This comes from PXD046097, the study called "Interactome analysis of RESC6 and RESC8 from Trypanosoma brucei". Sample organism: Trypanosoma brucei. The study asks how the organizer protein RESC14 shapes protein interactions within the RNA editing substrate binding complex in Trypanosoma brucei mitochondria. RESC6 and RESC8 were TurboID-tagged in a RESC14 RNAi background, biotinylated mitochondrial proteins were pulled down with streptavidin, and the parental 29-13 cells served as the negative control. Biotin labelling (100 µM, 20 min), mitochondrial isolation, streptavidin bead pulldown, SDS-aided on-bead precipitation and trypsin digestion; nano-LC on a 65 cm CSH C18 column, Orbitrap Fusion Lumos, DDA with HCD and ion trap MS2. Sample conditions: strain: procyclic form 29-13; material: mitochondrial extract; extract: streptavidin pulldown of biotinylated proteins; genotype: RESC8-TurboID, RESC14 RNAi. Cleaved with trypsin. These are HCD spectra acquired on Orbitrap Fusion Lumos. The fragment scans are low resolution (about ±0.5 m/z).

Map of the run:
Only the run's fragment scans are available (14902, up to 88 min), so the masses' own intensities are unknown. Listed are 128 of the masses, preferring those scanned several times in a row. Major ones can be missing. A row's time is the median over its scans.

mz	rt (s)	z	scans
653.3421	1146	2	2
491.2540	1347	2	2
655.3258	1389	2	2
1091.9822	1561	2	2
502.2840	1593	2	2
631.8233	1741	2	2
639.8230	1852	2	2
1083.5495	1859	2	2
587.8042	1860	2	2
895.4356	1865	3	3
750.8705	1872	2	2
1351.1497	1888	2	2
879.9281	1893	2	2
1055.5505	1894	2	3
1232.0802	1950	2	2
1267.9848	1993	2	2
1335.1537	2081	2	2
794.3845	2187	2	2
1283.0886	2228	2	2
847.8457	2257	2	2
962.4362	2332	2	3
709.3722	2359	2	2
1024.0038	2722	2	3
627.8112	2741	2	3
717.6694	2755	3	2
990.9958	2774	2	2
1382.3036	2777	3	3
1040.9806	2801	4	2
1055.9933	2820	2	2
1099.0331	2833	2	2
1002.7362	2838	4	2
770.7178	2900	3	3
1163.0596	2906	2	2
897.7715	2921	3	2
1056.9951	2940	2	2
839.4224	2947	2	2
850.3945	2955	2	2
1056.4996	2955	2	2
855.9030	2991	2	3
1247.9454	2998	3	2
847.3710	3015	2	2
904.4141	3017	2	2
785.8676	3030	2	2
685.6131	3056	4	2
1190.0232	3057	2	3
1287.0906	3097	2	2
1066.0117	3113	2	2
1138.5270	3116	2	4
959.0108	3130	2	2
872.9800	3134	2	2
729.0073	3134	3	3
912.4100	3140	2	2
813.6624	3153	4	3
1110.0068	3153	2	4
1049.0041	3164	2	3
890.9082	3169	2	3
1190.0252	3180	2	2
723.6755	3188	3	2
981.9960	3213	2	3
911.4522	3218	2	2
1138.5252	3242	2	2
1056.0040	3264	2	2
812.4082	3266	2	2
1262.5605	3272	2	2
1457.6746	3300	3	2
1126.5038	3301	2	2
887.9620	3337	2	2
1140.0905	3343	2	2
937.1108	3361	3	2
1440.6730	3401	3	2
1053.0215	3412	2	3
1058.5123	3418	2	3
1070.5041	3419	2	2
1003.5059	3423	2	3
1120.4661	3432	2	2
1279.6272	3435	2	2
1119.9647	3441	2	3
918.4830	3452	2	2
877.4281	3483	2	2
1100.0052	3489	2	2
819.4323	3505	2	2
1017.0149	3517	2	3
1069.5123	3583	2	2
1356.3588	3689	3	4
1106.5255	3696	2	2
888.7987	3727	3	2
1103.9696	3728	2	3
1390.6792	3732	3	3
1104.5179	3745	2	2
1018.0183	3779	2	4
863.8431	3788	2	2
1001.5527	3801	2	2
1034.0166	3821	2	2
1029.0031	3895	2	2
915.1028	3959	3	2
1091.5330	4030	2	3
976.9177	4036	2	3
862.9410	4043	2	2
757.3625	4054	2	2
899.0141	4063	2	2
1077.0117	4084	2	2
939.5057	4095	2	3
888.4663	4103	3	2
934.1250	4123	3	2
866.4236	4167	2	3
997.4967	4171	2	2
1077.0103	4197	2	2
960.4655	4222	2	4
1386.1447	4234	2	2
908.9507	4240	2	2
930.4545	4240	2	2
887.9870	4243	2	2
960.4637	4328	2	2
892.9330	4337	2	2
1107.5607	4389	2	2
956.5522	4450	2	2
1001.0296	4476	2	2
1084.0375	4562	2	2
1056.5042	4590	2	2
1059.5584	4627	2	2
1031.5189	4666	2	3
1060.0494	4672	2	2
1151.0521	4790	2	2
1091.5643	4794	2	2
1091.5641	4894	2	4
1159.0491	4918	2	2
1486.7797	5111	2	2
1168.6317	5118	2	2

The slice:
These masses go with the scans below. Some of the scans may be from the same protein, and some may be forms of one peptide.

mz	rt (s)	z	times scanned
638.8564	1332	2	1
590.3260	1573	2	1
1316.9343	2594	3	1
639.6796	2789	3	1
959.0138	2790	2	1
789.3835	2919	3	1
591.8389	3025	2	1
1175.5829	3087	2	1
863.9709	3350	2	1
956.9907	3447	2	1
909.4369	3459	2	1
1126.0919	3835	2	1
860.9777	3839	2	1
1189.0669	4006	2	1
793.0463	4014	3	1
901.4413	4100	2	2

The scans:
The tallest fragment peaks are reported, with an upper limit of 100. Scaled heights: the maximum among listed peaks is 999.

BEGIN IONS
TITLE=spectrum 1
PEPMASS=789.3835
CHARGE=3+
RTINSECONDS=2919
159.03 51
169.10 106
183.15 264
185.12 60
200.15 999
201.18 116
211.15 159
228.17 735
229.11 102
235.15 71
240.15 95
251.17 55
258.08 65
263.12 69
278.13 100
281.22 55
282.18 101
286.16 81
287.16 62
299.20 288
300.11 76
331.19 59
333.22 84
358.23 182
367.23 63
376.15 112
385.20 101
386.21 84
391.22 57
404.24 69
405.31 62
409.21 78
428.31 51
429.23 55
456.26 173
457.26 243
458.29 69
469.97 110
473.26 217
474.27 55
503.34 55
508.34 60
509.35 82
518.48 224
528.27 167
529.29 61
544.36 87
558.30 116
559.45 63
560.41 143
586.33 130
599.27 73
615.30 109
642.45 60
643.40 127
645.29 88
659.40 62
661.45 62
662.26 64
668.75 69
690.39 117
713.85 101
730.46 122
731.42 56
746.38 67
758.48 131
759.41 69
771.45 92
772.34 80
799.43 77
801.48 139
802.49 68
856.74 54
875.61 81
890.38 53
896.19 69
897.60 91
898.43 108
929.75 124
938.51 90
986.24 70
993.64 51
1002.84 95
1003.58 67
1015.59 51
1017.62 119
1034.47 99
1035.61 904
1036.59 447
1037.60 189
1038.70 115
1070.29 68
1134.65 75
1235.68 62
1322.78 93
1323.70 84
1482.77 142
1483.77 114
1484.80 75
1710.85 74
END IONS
Leading candidate: NIAPIM(ox)DIC(cam)STVPHASDHLMK (0.99)
Fragment assignments: a2 (200.15) | b2-NH3 (211.15) | b2 (228.17) | y2 (278.13) | b3-H2O (281.22) | b3-NH3 (282.18) | b3 (299.20) | y3 (391.22) | y8 2+ (469.97) | b5 (509.35) | y9 2+ (518.48) | y4 (528.27) | y4 13C (529.29) | y5 (643.40) | y18 3+ (690.39) | y19 3+ (713.85) | y6 (730.46) | y6 13C (731.42) | b7 (771.45) | y7 (801.48) | y7 13C (802.49) | y16 2+ (929.75) | y8 (938.51) | y17 2+ (986.24) | y9-H2O (1017.62) | y18 2+ (1034.47) | y9 (1035.61) | y9 13C (1036.59) | y19 2+ (1070.29) | y10 (1134.65) | y11 (1235.68) | y12 (1322.78) | y12 13C (1323.70) | y13 (1482.77) | y13 13C (1483.77) | y15 (1710.85)

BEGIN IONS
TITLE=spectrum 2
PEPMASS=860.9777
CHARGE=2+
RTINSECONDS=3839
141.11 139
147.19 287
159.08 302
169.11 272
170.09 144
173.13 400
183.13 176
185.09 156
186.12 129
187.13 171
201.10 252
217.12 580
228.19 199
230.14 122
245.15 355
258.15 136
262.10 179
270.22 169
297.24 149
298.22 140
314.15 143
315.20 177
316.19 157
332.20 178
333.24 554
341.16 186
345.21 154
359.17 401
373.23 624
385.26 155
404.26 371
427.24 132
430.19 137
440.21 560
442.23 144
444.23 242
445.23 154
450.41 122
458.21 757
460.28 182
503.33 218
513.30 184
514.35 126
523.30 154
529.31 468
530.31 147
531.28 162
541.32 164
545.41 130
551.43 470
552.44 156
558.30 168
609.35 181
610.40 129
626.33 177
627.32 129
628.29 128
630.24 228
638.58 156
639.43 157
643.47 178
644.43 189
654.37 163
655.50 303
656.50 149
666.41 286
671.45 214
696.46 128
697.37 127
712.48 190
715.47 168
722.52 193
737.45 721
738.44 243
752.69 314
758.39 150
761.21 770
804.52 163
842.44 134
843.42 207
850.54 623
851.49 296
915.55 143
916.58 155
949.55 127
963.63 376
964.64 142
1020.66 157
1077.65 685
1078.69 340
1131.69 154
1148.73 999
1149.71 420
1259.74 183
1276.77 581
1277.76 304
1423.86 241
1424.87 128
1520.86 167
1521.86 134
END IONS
Leading candidate: ISPFQANLIADTFRK (0.99)
Fragment assignments: y1 (147.19) | a2 (173.13) | b2-H2O (183.13) | b2 (201.10) | a3 (270.22) | b3 (298.22) | b4-H2O (427.24) | y3 (450.41) | a5 (545.41) | y4 (551.43) | y4 13C (552.44) | b6-H2O (626.33) | b6 (644.43) | y5 (666.41) | y12 2+ (712.48) | y6 (737.45) | y6 13C (738.44) | b7 (758.39) | y13 2+ (761.21) | y14 2+ (804.52) | y7 (850.54) | y7 13C (851.49) | y8 (963.63) | y8 13C (964.64) | y9 (1077.65) | y9 13C (1078.69) | y10-NH3 (1131.69) | y10 (1148.73) | y10 13C (1149.71) | y11-NH3 (1259.74) | y11 (1276.77) | y11 13C (1277.76) | y12 (1423.86) | y12 13C (1424.87) | y13 (1520.86) | y13 13C (1521.86)

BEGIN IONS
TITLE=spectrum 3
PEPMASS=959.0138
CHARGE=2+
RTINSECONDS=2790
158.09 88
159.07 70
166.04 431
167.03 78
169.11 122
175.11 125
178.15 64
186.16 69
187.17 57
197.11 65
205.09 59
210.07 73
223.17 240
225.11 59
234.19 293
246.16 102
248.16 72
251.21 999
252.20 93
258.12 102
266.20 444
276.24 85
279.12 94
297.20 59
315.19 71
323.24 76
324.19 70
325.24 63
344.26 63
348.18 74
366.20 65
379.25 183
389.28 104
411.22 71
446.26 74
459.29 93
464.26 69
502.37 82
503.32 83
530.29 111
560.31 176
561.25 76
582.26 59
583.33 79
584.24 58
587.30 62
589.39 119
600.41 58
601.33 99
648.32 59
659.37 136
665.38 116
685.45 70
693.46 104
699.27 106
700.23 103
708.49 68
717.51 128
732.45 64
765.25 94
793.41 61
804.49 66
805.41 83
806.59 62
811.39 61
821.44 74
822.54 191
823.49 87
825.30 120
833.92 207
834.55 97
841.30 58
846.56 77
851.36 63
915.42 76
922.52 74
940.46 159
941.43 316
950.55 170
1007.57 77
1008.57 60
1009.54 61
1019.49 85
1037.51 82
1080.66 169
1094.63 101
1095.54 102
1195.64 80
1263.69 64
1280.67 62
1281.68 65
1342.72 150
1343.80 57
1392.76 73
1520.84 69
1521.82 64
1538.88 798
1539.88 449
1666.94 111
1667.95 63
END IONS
Leading candidate: IHKPVFDAYEQSLLEK (0.99)
Fragment assignments: a2 (223.17) | b2-NH3 (234.19) | b2 (251.21) | y2-H2O (258.12) | y2 (276.24) | b3 (379.25) | y3 (389.28) | b4-NH3 (459.29) | y4 (502.37) | y5 (589.39) | y6 (717.51) | y14 2+ (833.92) | y7 (846.56) | y8 (1009.54) | y9 (1080.66) | y10 (1195.64) | y11 (1342.72) | y11 13C (1343.80) | y13-H2O (1520.84) | y13 (1538.88) | y13 13C (1539.88) | y14 (1666.94) | y14 13C (1667.95)

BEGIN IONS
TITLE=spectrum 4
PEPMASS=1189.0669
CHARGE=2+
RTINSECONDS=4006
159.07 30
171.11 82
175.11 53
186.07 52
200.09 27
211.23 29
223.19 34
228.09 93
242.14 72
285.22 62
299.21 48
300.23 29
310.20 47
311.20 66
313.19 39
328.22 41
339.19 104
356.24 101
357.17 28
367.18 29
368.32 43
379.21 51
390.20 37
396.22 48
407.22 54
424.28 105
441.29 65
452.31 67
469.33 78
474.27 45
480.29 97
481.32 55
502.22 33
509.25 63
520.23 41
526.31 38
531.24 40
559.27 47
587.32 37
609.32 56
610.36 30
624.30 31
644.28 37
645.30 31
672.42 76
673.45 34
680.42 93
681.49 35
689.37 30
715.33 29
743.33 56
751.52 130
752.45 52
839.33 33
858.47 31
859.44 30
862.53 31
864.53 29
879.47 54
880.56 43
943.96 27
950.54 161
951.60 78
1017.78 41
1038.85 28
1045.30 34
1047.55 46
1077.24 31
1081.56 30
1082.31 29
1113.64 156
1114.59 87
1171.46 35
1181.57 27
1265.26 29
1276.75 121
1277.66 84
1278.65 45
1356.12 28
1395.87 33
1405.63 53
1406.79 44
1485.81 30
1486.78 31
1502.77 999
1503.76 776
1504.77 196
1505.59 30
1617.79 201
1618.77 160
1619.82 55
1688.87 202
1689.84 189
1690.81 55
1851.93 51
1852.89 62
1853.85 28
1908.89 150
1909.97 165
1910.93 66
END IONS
Leading candidate: GLANLGYADPEYYAQAAETGFR (0.99)
Fragment assignments: b2 (171.11) | y1 (175.11) | b3 (242.14) | a4 (328.22) | b4-NH3 (339.19) | b4 (356.24) | b4 13C (357.17) | y3 (379.21) | a5 (441.29) | b5-NH3 (452.31) | b5 (469.33) | y4 (480.29) | b6-NH3 (509.25) | b6 (526.31) | y5 (609.32) | y5 13C (610.36) | b7-NH3 (672.42) | b7-NH3 13C (673.45) | y6 (680.42) | y6 13C (681.49) | b7 (689.37) | y7 (751.52) | y7 13C (752.45) | b9-NH3 (858.47) | y8-NH3 (862.53) | y8 (879.47) | y9 (950.54) | y9 13C (951.60) | y10 (1113.64) | y10 13C (1114.59) | y11 (1276.75) | y11 13C (1277.66) | y12 (1405.63) | y12 13C (1406.79) | y13-NH3 (1485.81) | y13-NH3 13C (1486.78) | y13 (1502.77) | y13 13C (1503.76) | y14 (1617.79) | y14 13C (1618.77) | y15 (1688.87) | y15 13C (1689.84) | y16 (1851.93) | y16 13C (1852.89) | y17 (1908.89) | y17 13C (1909.97)

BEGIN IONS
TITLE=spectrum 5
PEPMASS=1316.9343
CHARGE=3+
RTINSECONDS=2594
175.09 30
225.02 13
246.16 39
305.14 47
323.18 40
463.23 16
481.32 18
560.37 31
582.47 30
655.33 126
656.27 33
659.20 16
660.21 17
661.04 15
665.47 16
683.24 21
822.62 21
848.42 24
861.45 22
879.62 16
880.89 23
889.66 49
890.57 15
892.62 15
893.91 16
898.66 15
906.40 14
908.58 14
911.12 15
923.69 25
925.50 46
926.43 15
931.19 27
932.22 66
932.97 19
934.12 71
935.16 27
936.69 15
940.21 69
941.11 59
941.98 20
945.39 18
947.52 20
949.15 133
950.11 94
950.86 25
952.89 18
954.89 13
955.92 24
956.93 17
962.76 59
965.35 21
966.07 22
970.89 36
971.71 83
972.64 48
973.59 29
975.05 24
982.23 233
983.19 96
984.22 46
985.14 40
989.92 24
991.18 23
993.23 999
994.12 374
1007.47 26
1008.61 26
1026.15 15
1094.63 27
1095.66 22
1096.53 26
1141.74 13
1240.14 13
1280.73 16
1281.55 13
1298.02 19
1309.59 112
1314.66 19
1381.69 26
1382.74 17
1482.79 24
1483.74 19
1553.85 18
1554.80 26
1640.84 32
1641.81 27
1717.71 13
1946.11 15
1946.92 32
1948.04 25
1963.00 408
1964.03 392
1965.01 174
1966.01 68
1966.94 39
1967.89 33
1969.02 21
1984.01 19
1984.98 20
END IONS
Leading candidate: unassigned

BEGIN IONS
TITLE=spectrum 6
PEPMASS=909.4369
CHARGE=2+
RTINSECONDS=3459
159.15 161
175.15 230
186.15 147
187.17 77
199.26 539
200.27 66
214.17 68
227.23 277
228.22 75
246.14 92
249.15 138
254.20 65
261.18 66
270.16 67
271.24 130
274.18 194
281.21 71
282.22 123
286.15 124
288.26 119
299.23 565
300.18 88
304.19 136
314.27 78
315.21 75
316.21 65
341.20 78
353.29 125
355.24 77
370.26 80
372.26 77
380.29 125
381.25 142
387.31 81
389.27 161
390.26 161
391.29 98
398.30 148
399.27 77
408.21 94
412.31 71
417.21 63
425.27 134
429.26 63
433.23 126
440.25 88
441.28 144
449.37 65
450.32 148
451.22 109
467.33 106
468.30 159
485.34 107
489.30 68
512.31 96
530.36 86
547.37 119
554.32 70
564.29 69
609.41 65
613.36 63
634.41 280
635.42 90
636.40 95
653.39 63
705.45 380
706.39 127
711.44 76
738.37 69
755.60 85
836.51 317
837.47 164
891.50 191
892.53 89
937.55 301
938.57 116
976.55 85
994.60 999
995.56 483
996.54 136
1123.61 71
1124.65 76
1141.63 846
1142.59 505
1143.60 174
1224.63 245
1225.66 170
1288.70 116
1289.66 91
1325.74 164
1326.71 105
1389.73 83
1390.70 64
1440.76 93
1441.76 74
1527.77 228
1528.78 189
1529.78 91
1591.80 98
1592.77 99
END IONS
Leading candidate: LLSDTM(ox)FGTMASC(cam)VIR (0.99)
Fragment assignments: y1 (175.15) | a2 (199.26) | b2 (227.23) | y2-NH3 (271.24) | y2 (288.26) | b3 (314.27) | y3-NH3 (370.26) | y3 (387.31) | b4-NH3 (412.31) | b4 (429.26) | b5-H2O (512.31) | b5 (530.36) | y4 (547.37) | y5 (634.41) | y5 13C (635.42) | y6 (705.45) | y6 13C (706.39) | y7 (836.51) | y7 13C (837.47) | y8 (937.55) | y8 13C (938.57) | y9-H2O (976.55) | y9 (994.60) | y9 13C (995.56) | y10-H2O (1123.61) | y10-NH3 (1124.65) | y10 (1141.63) | y10 13C (1142.59) | y11 (1288.70) | y11 13C (1289.66) | y12 (1389.73) | y12 13C (1390.70) | y14 (1591.80) | y14 13C (1592.77)

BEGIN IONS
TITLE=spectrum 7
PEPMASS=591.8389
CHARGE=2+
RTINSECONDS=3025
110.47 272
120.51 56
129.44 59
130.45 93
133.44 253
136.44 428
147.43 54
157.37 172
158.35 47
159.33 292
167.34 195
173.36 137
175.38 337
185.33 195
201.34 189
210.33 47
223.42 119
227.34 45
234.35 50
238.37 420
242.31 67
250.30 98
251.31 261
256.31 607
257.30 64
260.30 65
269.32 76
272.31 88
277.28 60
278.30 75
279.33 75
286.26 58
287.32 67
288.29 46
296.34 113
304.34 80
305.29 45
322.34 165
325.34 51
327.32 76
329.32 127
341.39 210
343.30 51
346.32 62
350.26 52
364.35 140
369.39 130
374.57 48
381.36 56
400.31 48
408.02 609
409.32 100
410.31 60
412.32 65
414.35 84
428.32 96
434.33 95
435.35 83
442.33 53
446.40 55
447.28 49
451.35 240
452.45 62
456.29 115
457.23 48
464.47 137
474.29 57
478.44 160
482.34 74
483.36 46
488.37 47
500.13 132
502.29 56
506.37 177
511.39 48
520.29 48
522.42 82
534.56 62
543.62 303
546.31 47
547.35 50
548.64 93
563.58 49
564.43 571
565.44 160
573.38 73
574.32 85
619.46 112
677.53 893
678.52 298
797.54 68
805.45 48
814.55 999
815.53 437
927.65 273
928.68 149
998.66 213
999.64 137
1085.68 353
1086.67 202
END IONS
Leading candidate: PSALHLIFER (0.99)
Fragment assignments: y1 (175.38) | b2 (185.33) | b3 (256.31) | y2-H2O (286.26) | y2-NH3 (287.32) | y2 (304.34) | a4 (341.39) | b4 (369.39) | y6 2+ (408.02) | y3-NH3 (434.33) | y3 (451.35) | y3 13C (452.45) | y7 2+ (464.47) | b5-H2O (488.37) | y8 2+ (500.13) | b5 (506.37) | y9 2+ (543.62) | y4-H2O (546.31) | y4-NH3 (547.35) | y4 (564.43) | y4 13C (565.44) | b6 (619.46) | y5 (677.53) | y5 13C (678.52) | y6-NH3 (797.54) | y6 (814.55) | y6 13C (815.53) | y7 (927.65) | y7 13C (928.68) | y8 (998.66) | y8 13C (999.64) | y9 (1085.68) | y9 13C (1086.67)

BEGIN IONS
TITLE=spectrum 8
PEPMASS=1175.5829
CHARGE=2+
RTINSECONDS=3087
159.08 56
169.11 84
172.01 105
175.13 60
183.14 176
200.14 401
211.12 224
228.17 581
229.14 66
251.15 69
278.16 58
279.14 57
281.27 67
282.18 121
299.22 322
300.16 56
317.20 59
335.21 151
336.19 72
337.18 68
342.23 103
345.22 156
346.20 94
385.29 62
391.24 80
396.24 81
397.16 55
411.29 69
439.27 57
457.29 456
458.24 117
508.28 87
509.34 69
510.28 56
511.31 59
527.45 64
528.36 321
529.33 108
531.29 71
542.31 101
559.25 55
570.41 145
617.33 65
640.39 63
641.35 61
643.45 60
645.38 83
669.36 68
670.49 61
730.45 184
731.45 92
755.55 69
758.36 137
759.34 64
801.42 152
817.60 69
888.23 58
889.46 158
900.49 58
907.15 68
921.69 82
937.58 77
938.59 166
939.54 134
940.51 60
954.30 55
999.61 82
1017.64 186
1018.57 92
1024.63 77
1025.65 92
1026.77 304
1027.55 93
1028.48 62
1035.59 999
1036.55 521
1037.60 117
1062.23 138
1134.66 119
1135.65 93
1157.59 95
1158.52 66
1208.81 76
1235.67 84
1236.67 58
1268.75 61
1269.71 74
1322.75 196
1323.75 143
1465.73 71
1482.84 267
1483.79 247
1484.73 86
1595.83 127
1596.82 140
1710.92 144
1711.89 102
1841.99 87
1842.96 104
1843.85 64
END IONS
Against scan 1, the neutral mass is about 15.98 Da lighter. Recurring here: that scan's y7, y8, y9, y10, y11, y12, y13 and y15. Moved by the same mass, divided by the ion's charge: scan 1's b7 to 755.55, y16 2+ to 921.69, y18 2+ to 1026.77, y19 2+ to 1062.23.
Leading candidate: NIAPIMDIC(cam)STVPHASDHLMK (0.99)
Fragment assignments: a2 (200.14) | b2-NH3 (211.12) | b2 (228.17) | y2 (278.16) | b3-H2O (281.27) | b3-NH3 (282.18) | b3 (299.22) | y3 (391.24) | b4 (396.24) | b5 (509.34) | y4-NH3 (511.31) | y4 (528.36) | y4 13C (529.33) | b6 (640.39) | y5 (643.45) | y6 (730.45) | y6 13C (731.45) | b7 (755.55) | y7 (801.42) | y16 2+ (921.69) | y8 (938.59) | y9-H2O or y18-H2O 2+ (1017.64) | y18 2+ (1026.77) | y9 (1035.59) | y9 13C (1036.55) | y19 2+ (1062.23) | y10 (1134.66) | y10 13C (1135.65) | y11 (1235.67) | y11 13C (1236.67) | y12 (1322.75) | y12 13C (1323.75) | y13-NH3 (1465.73) | y13 (1482.84) | y13 13C (1483.79) | y14 (1595.83) | y14 13C (1596.82) | y15 (1710.92) | y15 13C (1711.89) | y16 (1841.99) | y16 13C (1842.96)

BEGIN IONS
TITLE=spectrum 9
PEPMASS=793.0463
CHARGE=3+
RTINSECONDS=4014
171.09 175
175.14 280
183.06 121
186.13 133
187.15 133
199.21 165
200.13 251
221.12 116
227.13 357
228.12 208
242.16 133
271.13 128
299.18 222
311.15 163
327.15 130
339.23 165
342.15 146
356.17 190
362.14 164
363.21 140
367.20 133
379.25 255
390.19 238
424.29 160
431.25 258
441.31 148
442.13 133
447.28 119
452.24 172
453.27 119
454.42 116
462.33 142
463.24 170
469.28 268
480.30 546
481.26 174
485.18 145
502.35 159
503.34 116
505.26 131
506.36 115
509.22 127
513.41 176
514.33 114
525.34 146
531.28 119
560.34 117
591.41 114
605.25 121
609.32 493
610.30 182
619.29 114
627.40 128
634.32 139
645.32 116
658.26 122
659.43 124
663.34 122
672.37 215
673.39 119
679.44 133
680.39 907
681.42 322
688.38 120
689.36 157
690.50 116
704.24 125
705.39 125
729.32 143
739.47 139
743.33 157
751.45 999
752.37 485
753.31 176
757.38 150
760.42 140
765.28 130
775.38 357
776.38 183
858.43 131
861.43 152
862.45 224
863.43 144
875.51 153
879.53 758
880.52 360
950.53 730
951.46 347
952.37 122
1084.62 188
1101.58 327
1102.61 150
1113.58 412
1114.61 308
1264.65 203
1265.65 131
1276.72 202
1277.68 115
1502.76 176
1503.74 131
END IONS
Same neutral mass as scan 4, in a different charge state and at about the same time. Shared peaks include scan 4's y5, y6, y7, y8, y9, y10, y11 and y13.
Leading candidate: GLANLGYADPEYYAQAAETGFR (0.99)
Fragment assignments: b2 (171.09) | y1 (175.14) | b3 (242.16) | b4-NH3 (339.23) | b4 (356.17) | y3 (379.25) | a5 (441.31) | y4-H2O (462.33) | y4-NH3 (463.24) | b5 (469.28) | y4 (480.30) | y4 13C (481.26) | y5 (609.32) | y5 13C (610.30) | y6-NH3 (663.34) | b7-NH3 (672.37) | b7-NH3 13C (673.39) | y6 (680.39) | y6 13C (681.42) | b7 (689.36) | y7 (751.45) | y7 13C (752.37) | b8 (760.42) | b9-NH3 (858.43) | y8-H2O (861.43) | y8-NH3 (862.45) | y8-NH3 13C (863.43) | b9 (875.51) | y8 (879.53) | y8 13C (880.52) | y9 (950.53) | y9 13C (951.46) | b11 (1101.58) | b11 13C (1102.61) | y10 (1113.58) | y10 13C (1114.61) | b12 (1264.65) | b12 13C (1265.65) | y11 (1276.72) | y11 13C (1277.68) | y13 (1502.76) | y13 13C (1503.74)

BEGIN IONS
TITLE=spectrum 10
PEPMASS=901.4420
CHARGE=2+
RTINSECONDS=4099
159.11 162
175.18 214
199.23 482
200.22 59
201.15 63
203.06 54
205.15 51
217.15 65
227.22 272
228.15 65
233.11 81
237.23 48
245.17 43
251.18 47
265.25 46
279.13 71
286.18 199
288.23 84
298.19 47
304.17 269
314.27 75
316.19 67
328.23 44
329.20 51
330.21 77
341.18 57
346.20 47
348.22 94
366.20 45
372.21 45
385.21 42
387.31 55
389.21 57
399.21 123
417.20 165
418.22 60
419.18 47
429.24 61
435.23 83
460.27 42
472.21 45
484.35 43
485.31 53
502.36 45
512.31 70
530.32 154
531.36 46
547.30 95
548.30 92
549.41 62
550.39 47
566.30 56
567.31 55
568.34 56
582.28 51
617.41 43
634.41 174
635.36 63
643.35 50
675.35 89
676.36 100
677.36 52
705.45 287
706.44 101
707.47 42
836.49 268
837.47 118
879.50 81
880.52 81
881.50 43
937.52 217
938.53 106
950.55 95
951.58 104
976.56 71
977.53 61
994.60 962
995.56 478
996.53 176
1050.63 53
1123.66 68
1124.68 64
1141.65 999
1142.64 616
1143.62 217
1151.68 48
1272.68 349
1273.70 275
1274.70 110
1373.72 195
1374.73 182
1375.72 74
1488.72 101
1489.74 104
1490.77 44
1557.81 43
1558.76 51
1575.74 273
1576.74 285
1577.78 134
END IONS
Against scan 6, this peptide measures about 15.99 Da lighter. Shared peaks include scan 6's y3, y4, y5, y6, y7, y8, y9 and y10. Shifted by that mass: scan 6's y11 to 1272.68, y12 to 1373.72, y14 to 1575.74.
Leading candidate: LLSDTMFGTMASC(cam)VIR (0.99)
Fragment assignments: y1 (175.18) | a2 (199.23) | b2 (227.22) | a3 (286.18) | y2 (288.23) | b3 (314.27) | y3 (387.31) | b4 (429.24) | a5 (502.36) | b5-H2O (512.31) | b5 (530.32) | b5 13C (531.36) | y4 (547.30) | y5-NH3 (617.41) | y5 (634.41) | y5 13C (635.36) | b6-H2O (643.35) | y6 (705.45) | y6 13C (706.44) | y7 (836.49) | y7 13C (837.47) | y8 (937.52) | y8 13C (938.53) | y9-H2O (976.56) | y9 (994.60) | y9 13C (995.56) | y10-H2O (1123.66) | y10 (1141.65) | y10 13C (1142.64) | y11 (1272.68) | y11 13C (1273.70) | y12 (1373.72) | y12 13C (1374.73) | y13 (1488.72) | y13 13C (1489.74) | y14-H2O (1557.81) | y14-NH3 (1558.76) | y14 (1575.74) | y14 13C (1576.74)

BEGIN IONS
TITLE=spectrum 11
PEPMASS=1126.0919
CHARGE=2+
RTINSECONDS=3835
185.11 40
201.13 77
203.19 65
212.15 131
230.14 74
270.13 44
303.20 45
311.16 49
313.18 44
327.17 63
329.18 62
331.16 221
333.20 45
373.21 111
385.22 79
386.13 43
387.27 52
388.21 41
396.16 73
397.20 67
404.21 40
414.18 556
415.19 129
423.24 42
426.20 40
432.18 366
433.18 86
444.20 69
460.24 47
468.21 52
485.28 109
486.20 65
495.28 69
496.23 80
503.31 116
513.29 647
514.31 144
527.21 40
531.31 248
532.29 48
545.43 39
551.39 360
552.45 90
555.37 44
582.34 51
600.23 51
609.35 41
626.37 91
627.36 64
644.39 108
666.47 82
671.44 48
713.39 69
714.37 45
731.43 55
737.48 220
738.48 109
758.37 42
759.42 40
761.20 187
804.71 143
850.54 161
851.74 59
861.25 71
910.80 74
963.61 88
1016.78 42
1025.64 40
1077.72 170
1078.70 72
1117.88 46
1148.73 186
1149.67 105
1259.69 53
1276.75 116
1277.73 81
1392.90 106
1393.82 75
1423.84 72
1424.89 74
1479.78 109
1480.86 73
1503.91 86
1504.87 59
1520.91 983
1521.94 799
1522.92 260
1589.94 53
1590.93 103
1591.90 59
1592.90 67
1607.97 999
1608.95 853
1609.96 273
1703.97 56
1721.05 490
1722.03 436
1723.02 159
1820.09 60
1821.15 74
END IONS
Compared with scan 2, the neutral mass is about 530.23 Da heavier. The peaks in common include scan 2's y8, y9, y10, y11, y12, y13, y13 2+ and y14 2+. Moved by the same mass: scan 2's b2 to 731.43 (b7 here).
Leading candidate: SDQTVISPFQANLIADTFRK (0.99)
Fragment assignments: b2-H2O (185.11) | b2 (203.19) | b3-H2O (313.18) | b3 (331.16) | a4 (404.21) | b4-H2O (414.18) | b4 (432.18) | b4 13C (433.18) | a5 (503.31) | b5-H2O (513.29) | b5 (531.31) | b5 13C (532.29) | y4 (551.39) | y4 13C (552.45) | b6-H2O (626.37) | b6 (644.39) | y5 (666.47) | b7-H2O (713.39) | b7 (731.43) | y6 (737.48) | y6 13C (738.48) | y13 2+ (761.20) | y14 2+ (804.71) | y7 (850.54) | y7 13C (851.74) | y8 (963.61) | y9 (1077.72) | y9 13C (1078.70) | y10 (1148.73) | y10 13C (1149.67) | y11-NH3 (1259.69) | y11 (1276.75) | y11 13C (1277.73) | y12 (1423.84) | y12 13C (1424.89) | y13-NH3 (1503.91) | y13-NH3 13C (1504.87) | y13 (1520.91) | y13 13C (1521.94) | y14-H2O (1589.94) | y14-NH3 (1590.93) | y14-NH3 13C (1591.90) | y14 (1607.97) | y14 13C (1608.95) | y15-NH3 (1703.97) | y15 (1721.05) | y15 13C (1722.03) | y16 (1820.09) | y16 13C (1821.15)

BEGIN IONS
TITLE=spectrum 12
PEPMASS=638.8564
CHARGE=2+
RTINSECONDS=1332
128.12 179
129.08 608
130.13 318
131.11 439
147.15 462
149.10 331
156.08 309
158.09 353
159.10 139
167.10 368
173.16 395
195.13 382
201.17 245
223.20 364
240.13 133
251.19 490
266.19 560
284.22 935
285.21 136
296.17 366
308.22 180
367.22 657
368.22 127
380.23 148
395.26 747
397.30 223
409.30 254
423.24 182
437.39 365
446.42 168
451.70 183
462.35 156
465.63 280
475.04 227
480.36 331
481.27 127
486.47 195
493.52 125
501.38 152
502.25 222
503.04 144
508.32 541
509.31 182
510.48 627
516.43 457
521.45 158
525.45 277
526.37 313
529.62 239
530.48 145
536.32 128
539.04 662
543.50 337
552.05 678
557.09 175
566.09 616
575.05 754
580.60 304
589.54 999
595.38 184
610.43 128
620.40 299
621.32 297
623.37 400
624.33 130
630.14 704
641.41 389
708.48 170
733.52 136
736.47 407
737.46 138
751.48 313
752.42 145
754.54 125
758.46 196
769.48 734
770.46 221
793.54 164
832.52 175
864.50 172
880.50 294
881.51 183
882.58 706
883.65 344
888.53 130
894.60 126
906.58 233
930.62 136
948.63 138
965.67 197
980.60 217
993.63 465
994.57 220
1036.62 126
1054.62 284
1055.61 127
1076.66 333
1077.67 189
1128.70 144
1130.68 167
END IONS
Leading candidate: VTGHLKDELHK (0.99)
Fragment assignments: y1 (147.15) | a2 (173.16) | b2 (201.17) | b3-H2O (240.13) | y2-H2O (266.19) | y2 (284.22) | b4 (395.26) | y3 (397.30) | b5 (508.32) | y8 2+ (510.48) | y4 (526.37) | y9 2+ (539.04) | y10 2+ (589.54) | parent-H2O 2+ (630.14) | y5 (641.41) | b7-H2O (733.52) | b7 (751.48) | y6 (769.48) | y6 13C (770.46) | y7-H2O (864.50) | b8 (880.50) | b8 13C (881.51) | y7 (882.58) | y7 13C (883.65) | b9 (993.63) | b9 13C (994.57) | y9 (1076.66) | y9 13C (1077.67) | b10 (1130.68)

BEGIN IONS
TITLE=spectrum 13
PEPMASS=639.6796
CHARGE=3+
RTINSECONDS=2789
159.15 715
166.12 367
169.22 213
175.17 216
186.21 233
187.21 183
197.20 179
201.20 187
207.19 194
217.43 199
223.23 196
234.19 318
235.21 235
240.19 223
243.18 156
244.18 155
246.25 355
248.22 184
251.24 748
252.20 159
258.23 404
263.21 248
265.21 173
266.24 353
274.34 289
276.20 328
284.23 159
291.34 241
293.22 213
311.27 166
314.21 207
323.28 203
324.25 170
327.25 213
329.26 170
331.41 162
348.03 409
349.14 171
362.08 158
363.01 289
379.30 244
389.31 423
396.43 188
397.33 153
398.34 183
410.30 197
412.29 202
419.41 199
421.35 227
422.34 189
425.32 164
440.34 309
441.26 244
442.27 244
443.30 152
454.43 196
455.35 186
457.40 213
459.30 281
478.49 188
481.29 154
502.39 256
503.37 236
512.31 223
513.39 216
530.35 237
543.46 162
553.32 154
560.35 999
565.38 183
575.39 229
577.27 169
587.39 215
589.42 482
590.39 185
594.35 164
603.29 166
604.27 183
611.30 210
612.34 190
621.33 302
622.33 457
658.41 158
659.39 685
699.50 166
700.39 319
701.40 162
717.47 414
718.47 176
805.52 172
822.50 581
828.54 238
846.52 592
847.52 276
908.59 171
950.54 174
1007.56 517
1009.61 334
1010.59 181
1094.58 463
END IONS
The same neutral mass as scan 3, at another charge and at about the same time. Shared peaks include that scan's b3, y2, y3, y4, y5, y6, y7 and y8.
Leading candidate: IHKPVFDAYEQSLLEK (0.99)
Fragment assignments: a2 (223.23) | b2 (251.24) | y2 (276.20) | b3 (379.30) | y3 (389.31) | b7 2+ (419.41) | b4-NH3 (459.30) | y4 (502.39) | b5 (575.39) | y5 (589.42) | y5 13C (590.39) | y6-H2O or b12-H2O 2+ (699.50) | y6 (717.47) | y6 13C (718.47) | y7-H2O (828.54) | y7 (846.52) | y7 13C (847.52) | b8 (908.59) | y8 (1009.61) | y8 13C (1010.59)

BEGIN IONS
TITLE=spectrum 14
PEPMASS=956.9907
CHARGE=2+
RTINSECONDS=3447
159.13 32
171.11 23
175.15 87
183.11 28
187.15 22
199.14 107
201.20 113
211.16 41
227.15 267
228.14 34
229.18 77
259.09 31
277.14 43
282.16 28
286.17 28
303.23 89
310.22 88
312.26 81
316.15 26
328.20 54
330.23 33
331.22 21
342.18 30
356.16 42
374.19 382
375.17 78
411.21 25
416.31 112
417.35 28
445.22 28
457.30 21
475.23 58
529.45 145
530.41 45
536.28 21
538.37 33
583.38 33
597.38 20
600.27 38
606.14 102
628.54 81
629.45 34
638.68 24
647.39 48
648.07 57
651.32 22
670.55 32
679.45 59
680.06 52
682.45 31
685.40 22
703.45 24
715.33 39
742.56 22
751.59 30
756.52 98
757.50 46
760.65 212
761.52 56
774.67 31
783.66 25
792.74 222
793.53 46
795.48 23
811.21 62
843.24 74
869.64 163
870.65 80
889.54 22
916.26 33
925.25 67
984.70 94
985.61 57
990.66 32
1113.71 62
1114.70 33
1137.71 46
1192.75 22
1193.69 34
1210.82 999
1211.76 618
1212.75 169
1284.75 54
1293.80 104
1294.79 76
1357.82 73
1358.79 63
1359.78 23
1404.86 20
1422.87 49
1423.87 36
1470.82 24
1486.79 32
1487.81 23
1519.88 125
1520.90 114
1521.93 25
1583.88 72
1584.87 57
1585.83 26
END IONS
Leading candidate: EVTPEM(ox)PEDLQVLLQR (0.99)
Fragment assignments: y1 (175.15) | a2 (201.20) | b2-H2O (211.16) | b2 (229.18) | y2-NH3 (286.17) | y2 (303.23) | b3-H2O (312.26) | b3 (330.23) | y3 (416.31) | y3 13C (417.35) | y4 (529.45) | y4 13C (530.41) | b5-H2O (538.37) | y10 2+ (606.14) | y5 (628.54) | y5 13C (629.45) | y11 2+ (679.45) | b6-H2O (685.40) | b6 (703.45) | y6 (756.52) | y6 13C (757.50) | y13 2+ (792.74) | y7 (869.64) | y7 13C (870.65) | y8 (984.70) | y8 13C (985.61) | y9 (1113.71) | y9 13C (1114.70) | y10-H2O (1192.75) | y10-NH3 (1193.69) | y10 (1210.82) | y10 13C (1211.76) | y11 (1357.82) | y11 13C (1358.79) | y12 (1486.79) | y12 13C (1487.81) | y13 (1583.88) | y13 13C (1584.87)

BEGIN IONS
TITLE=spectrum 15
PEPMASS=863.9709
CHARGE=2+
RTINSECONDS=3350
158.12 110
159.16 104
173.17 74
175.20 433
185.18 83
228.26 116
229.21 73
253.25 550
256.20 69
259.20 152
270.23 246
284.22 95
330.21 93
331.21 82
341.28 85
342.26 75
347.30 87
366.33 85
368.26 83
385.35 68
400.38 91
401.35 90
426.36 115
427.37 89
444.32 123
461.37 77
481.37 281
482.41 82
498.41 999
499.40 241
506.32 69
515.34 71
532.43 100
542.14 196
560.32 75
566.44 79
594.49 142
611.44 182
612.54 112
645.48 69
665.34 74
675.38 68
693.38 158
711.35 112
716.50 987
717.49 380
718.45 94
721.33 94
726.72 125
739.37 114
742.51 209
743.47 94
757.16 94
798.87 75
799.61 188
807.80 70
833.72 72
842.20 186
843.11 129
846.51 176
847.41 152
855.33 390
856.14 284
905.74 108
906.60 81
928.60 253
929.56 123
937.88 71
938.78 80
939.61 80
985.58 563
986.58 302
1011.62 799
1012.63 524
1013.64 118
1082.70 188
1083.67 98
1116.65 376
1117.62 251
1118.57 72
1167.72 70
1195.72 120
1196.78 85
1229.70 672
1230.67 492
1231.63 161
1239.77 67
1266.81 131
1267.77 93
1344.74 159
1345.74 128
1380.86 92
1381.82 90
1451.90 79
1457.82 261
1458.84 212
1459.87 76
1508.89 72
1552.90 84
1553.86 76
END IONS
Leading candidate: LRLDLMGPDALANATR (0.99)
Fragment assignments: y1 (175.20) | b2-NH3 (253.25) | y2-NH3 (259.20) | b2 (270.23) | y3 (347.30) | b3-NH3 (366.33) | y4-NH3 (444.32) | y4 (461.37) | b4-NH3 (481.37) | b4-NH3 13C (482.41) | b4 (498.41) | b4 13C (499.40) | b9 2+ (506.32) | y5-NH3 (515.34) | y5 (532.43) | b5-NH3 (594.49) | b5 (611.44) | y6 (645.48) | y7 (716.50) | y7 13C (717.49) | b6 (742.51) | b6 13C (743.47) | b7 (799.61) | y15 2+ (807.80) | parent-H2O 2+ (855.33) | y9 (928.60) | y9 13C (929.56) | y10 (985.58) | y10 13C (986.58) | b9 (1011.62) | b9 13C (1012.63) | b10 (1082.70) | b10 13C (1083.67) | y11 (1116.65) | y11 13C (1117.62) | a11 (1167.72) | b11 (1195.72) | b11 13C (1196.78) | y12 (1229.70) | y12 13C (1230.67) | b12 (1266.81) | b12 13C (1267.77) | y13 (1344.74) | y13 13C (1345.74) | b13 (1380.86) | b13 13C (1381.82) | b14 (1451.90) | y14 (1457.82) | y14 13C (1458.84) | b15 (1552.90) | b15 13C (1553.86)

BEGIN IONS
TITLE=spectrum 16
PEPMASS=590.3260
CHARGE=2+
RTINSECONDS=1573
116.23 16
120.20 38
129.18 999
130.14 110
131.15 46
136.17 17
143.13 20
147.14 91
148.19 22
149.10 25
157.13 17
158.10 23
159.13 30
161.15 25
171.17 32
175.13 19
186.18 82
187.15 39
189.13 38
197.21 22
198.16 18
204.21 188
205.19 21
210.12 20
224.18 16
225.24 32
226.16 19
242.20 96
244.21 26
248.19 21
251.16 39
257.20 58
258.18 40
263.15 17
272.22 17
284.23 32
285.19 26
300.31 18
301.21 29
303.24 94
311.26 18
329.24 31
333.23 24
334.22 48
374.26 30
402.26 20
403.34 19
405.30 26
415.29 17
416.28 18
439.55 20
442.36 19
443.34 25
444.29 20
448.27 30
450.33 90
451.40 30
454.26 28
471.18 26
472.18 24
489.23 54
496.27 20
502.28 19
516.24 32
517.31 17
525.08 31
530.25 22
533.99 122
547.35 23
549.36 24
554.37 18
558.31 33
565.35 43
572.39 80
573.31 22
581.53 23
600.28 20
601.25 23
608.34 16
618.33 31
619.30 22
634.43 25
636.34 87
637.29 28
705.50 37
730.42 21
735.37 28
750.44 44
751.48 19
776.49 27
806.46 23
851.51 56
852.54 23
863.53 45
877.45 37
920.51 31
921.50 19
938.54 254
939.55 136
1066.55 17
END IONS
Leading candidate: LKSTNADFVGK (0.99)
Fragment assignments: imm. F (120.20) | y1-H2O (129.18) | y1 (147.14) | y2-H2O (186.18) | y2 (204.21) | b2-NH3 (225.24) | b2 (242.20) | a3 (301.21) | y3 (303.24) | b3 (329.24) | a4 (402.26) | y4 (450.33) | y4 13C (451.40) | y10 2+ (533.99) | y5-H2O (547.35) | y5 (565.35) | y6-H2O (618.33) | y6 (636.34) | y6 13C (637.29) | b7 (730.42) | y7 (750.44) | y7 13C (751.48) | y8 (851.51) | y8 13C (852.54) | b8 (877.45) | y9-H2O (920.51) | y9 (938.54) | y9 13C (939.55)

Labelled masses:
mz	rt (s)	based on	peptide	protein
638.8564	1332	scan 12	VTGHLKDELHK	Malate dehydrogenase (Q38BY9)
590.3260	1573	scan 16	LKSTNADFVGK	RNA-editing substrate-binding complex 8 protein HEAT repeats domain-containing protein (Q389W4)
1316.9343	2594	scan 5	no label	-
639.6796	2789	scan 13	IHKPVFDAYEQSLLEK	Malate dehydrogenase (Q38BY9)
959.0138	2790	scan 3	IHKPVFDAYEQSLLEK	Malate dehydrogenase (Q38BY9)
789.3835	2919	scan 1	NIAPIM(ox)DIC(cam)STVPHASDHLMK	RNA-editing substrate-binding complex 8 protein HEAT repeats domain-containing protein (Q389W4)
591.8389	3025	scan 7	PSALHLIFER	RNA-editing substrate-binding complex 8 protein HEAT repeats domain-containing protein (Q389W4)
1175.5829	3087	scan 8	NIAPIMDIC(cam)STVPHASDHLMK	RNA-editing substrate-binding complex 8 protein HEAT repeats domain-containing protein (Q389W4)
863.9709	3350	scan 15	LRLDLMGPDALANATR	RNA-editing substrate-binding complex 8 protein HEAT repeats domain-containing protein (Q389W4)
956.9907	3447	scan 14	EVTPEM(ox)PEDLQVLLQR	RNA-editing substrate-binding complex 8 protein HEAT repeats domain-containing protein (Q389W4)
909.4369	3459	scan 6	LLSDTM(ox)FGTMASC(cam)VIR	RNA-editing substrate-binding complex 8 protein HEAT repeats domain-containing protein (Q389W4)
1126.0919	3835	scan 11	SDQTVISPFQANLIADTFRK	RNA-editing substrate-binding complex 8 protein HEAT repeats domain-containing protein (Q389W4)
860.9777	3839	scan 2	ISPFQANLIADTFRK	RNA-editing substrate-binding complex 8 protein HEAT repeats domain-containing protein (Q389W4)
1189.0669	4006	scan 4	GLANLGYADPEYYAQAAETGFR	RNA-editing substrate-binding complex 8 protein HEAT repeats domain-containing protein (Q389W4)
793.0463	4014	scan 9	GLANLGYADPEYYAQAAETGFR	RNA-editing substrate-binding complex 8 protein HEAT repeats domain-containing protein (Q389W4)
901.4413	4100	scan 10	LLSDTMFGTMASC(cam)VIR	RNA-editing substrate-binding complex 8 protein HEAT repeats domain-containing protein (Q389W4)

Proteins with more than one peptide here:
- Scans 1, 2, 4, 6, 7, 8, 9, 10, 11, 14, 15 and 16: 9 peptides of RNA-editing substrate-binding complex 8 protein HEAT repeats domain-containing protein (Tb10.6k15.0150, Q389W4). These scans cover residues 21-30, 75-94, 164-174, 314-329, 338-358, 404-441 and 518-533 of its 545 residues.
- Scans 3, 12 and 13: 2 peptides of Malate dehydrogenase (Tb10.70.5110, Q38BY9). These scans cover residues 61-71 and 284-299 of its 318 residues.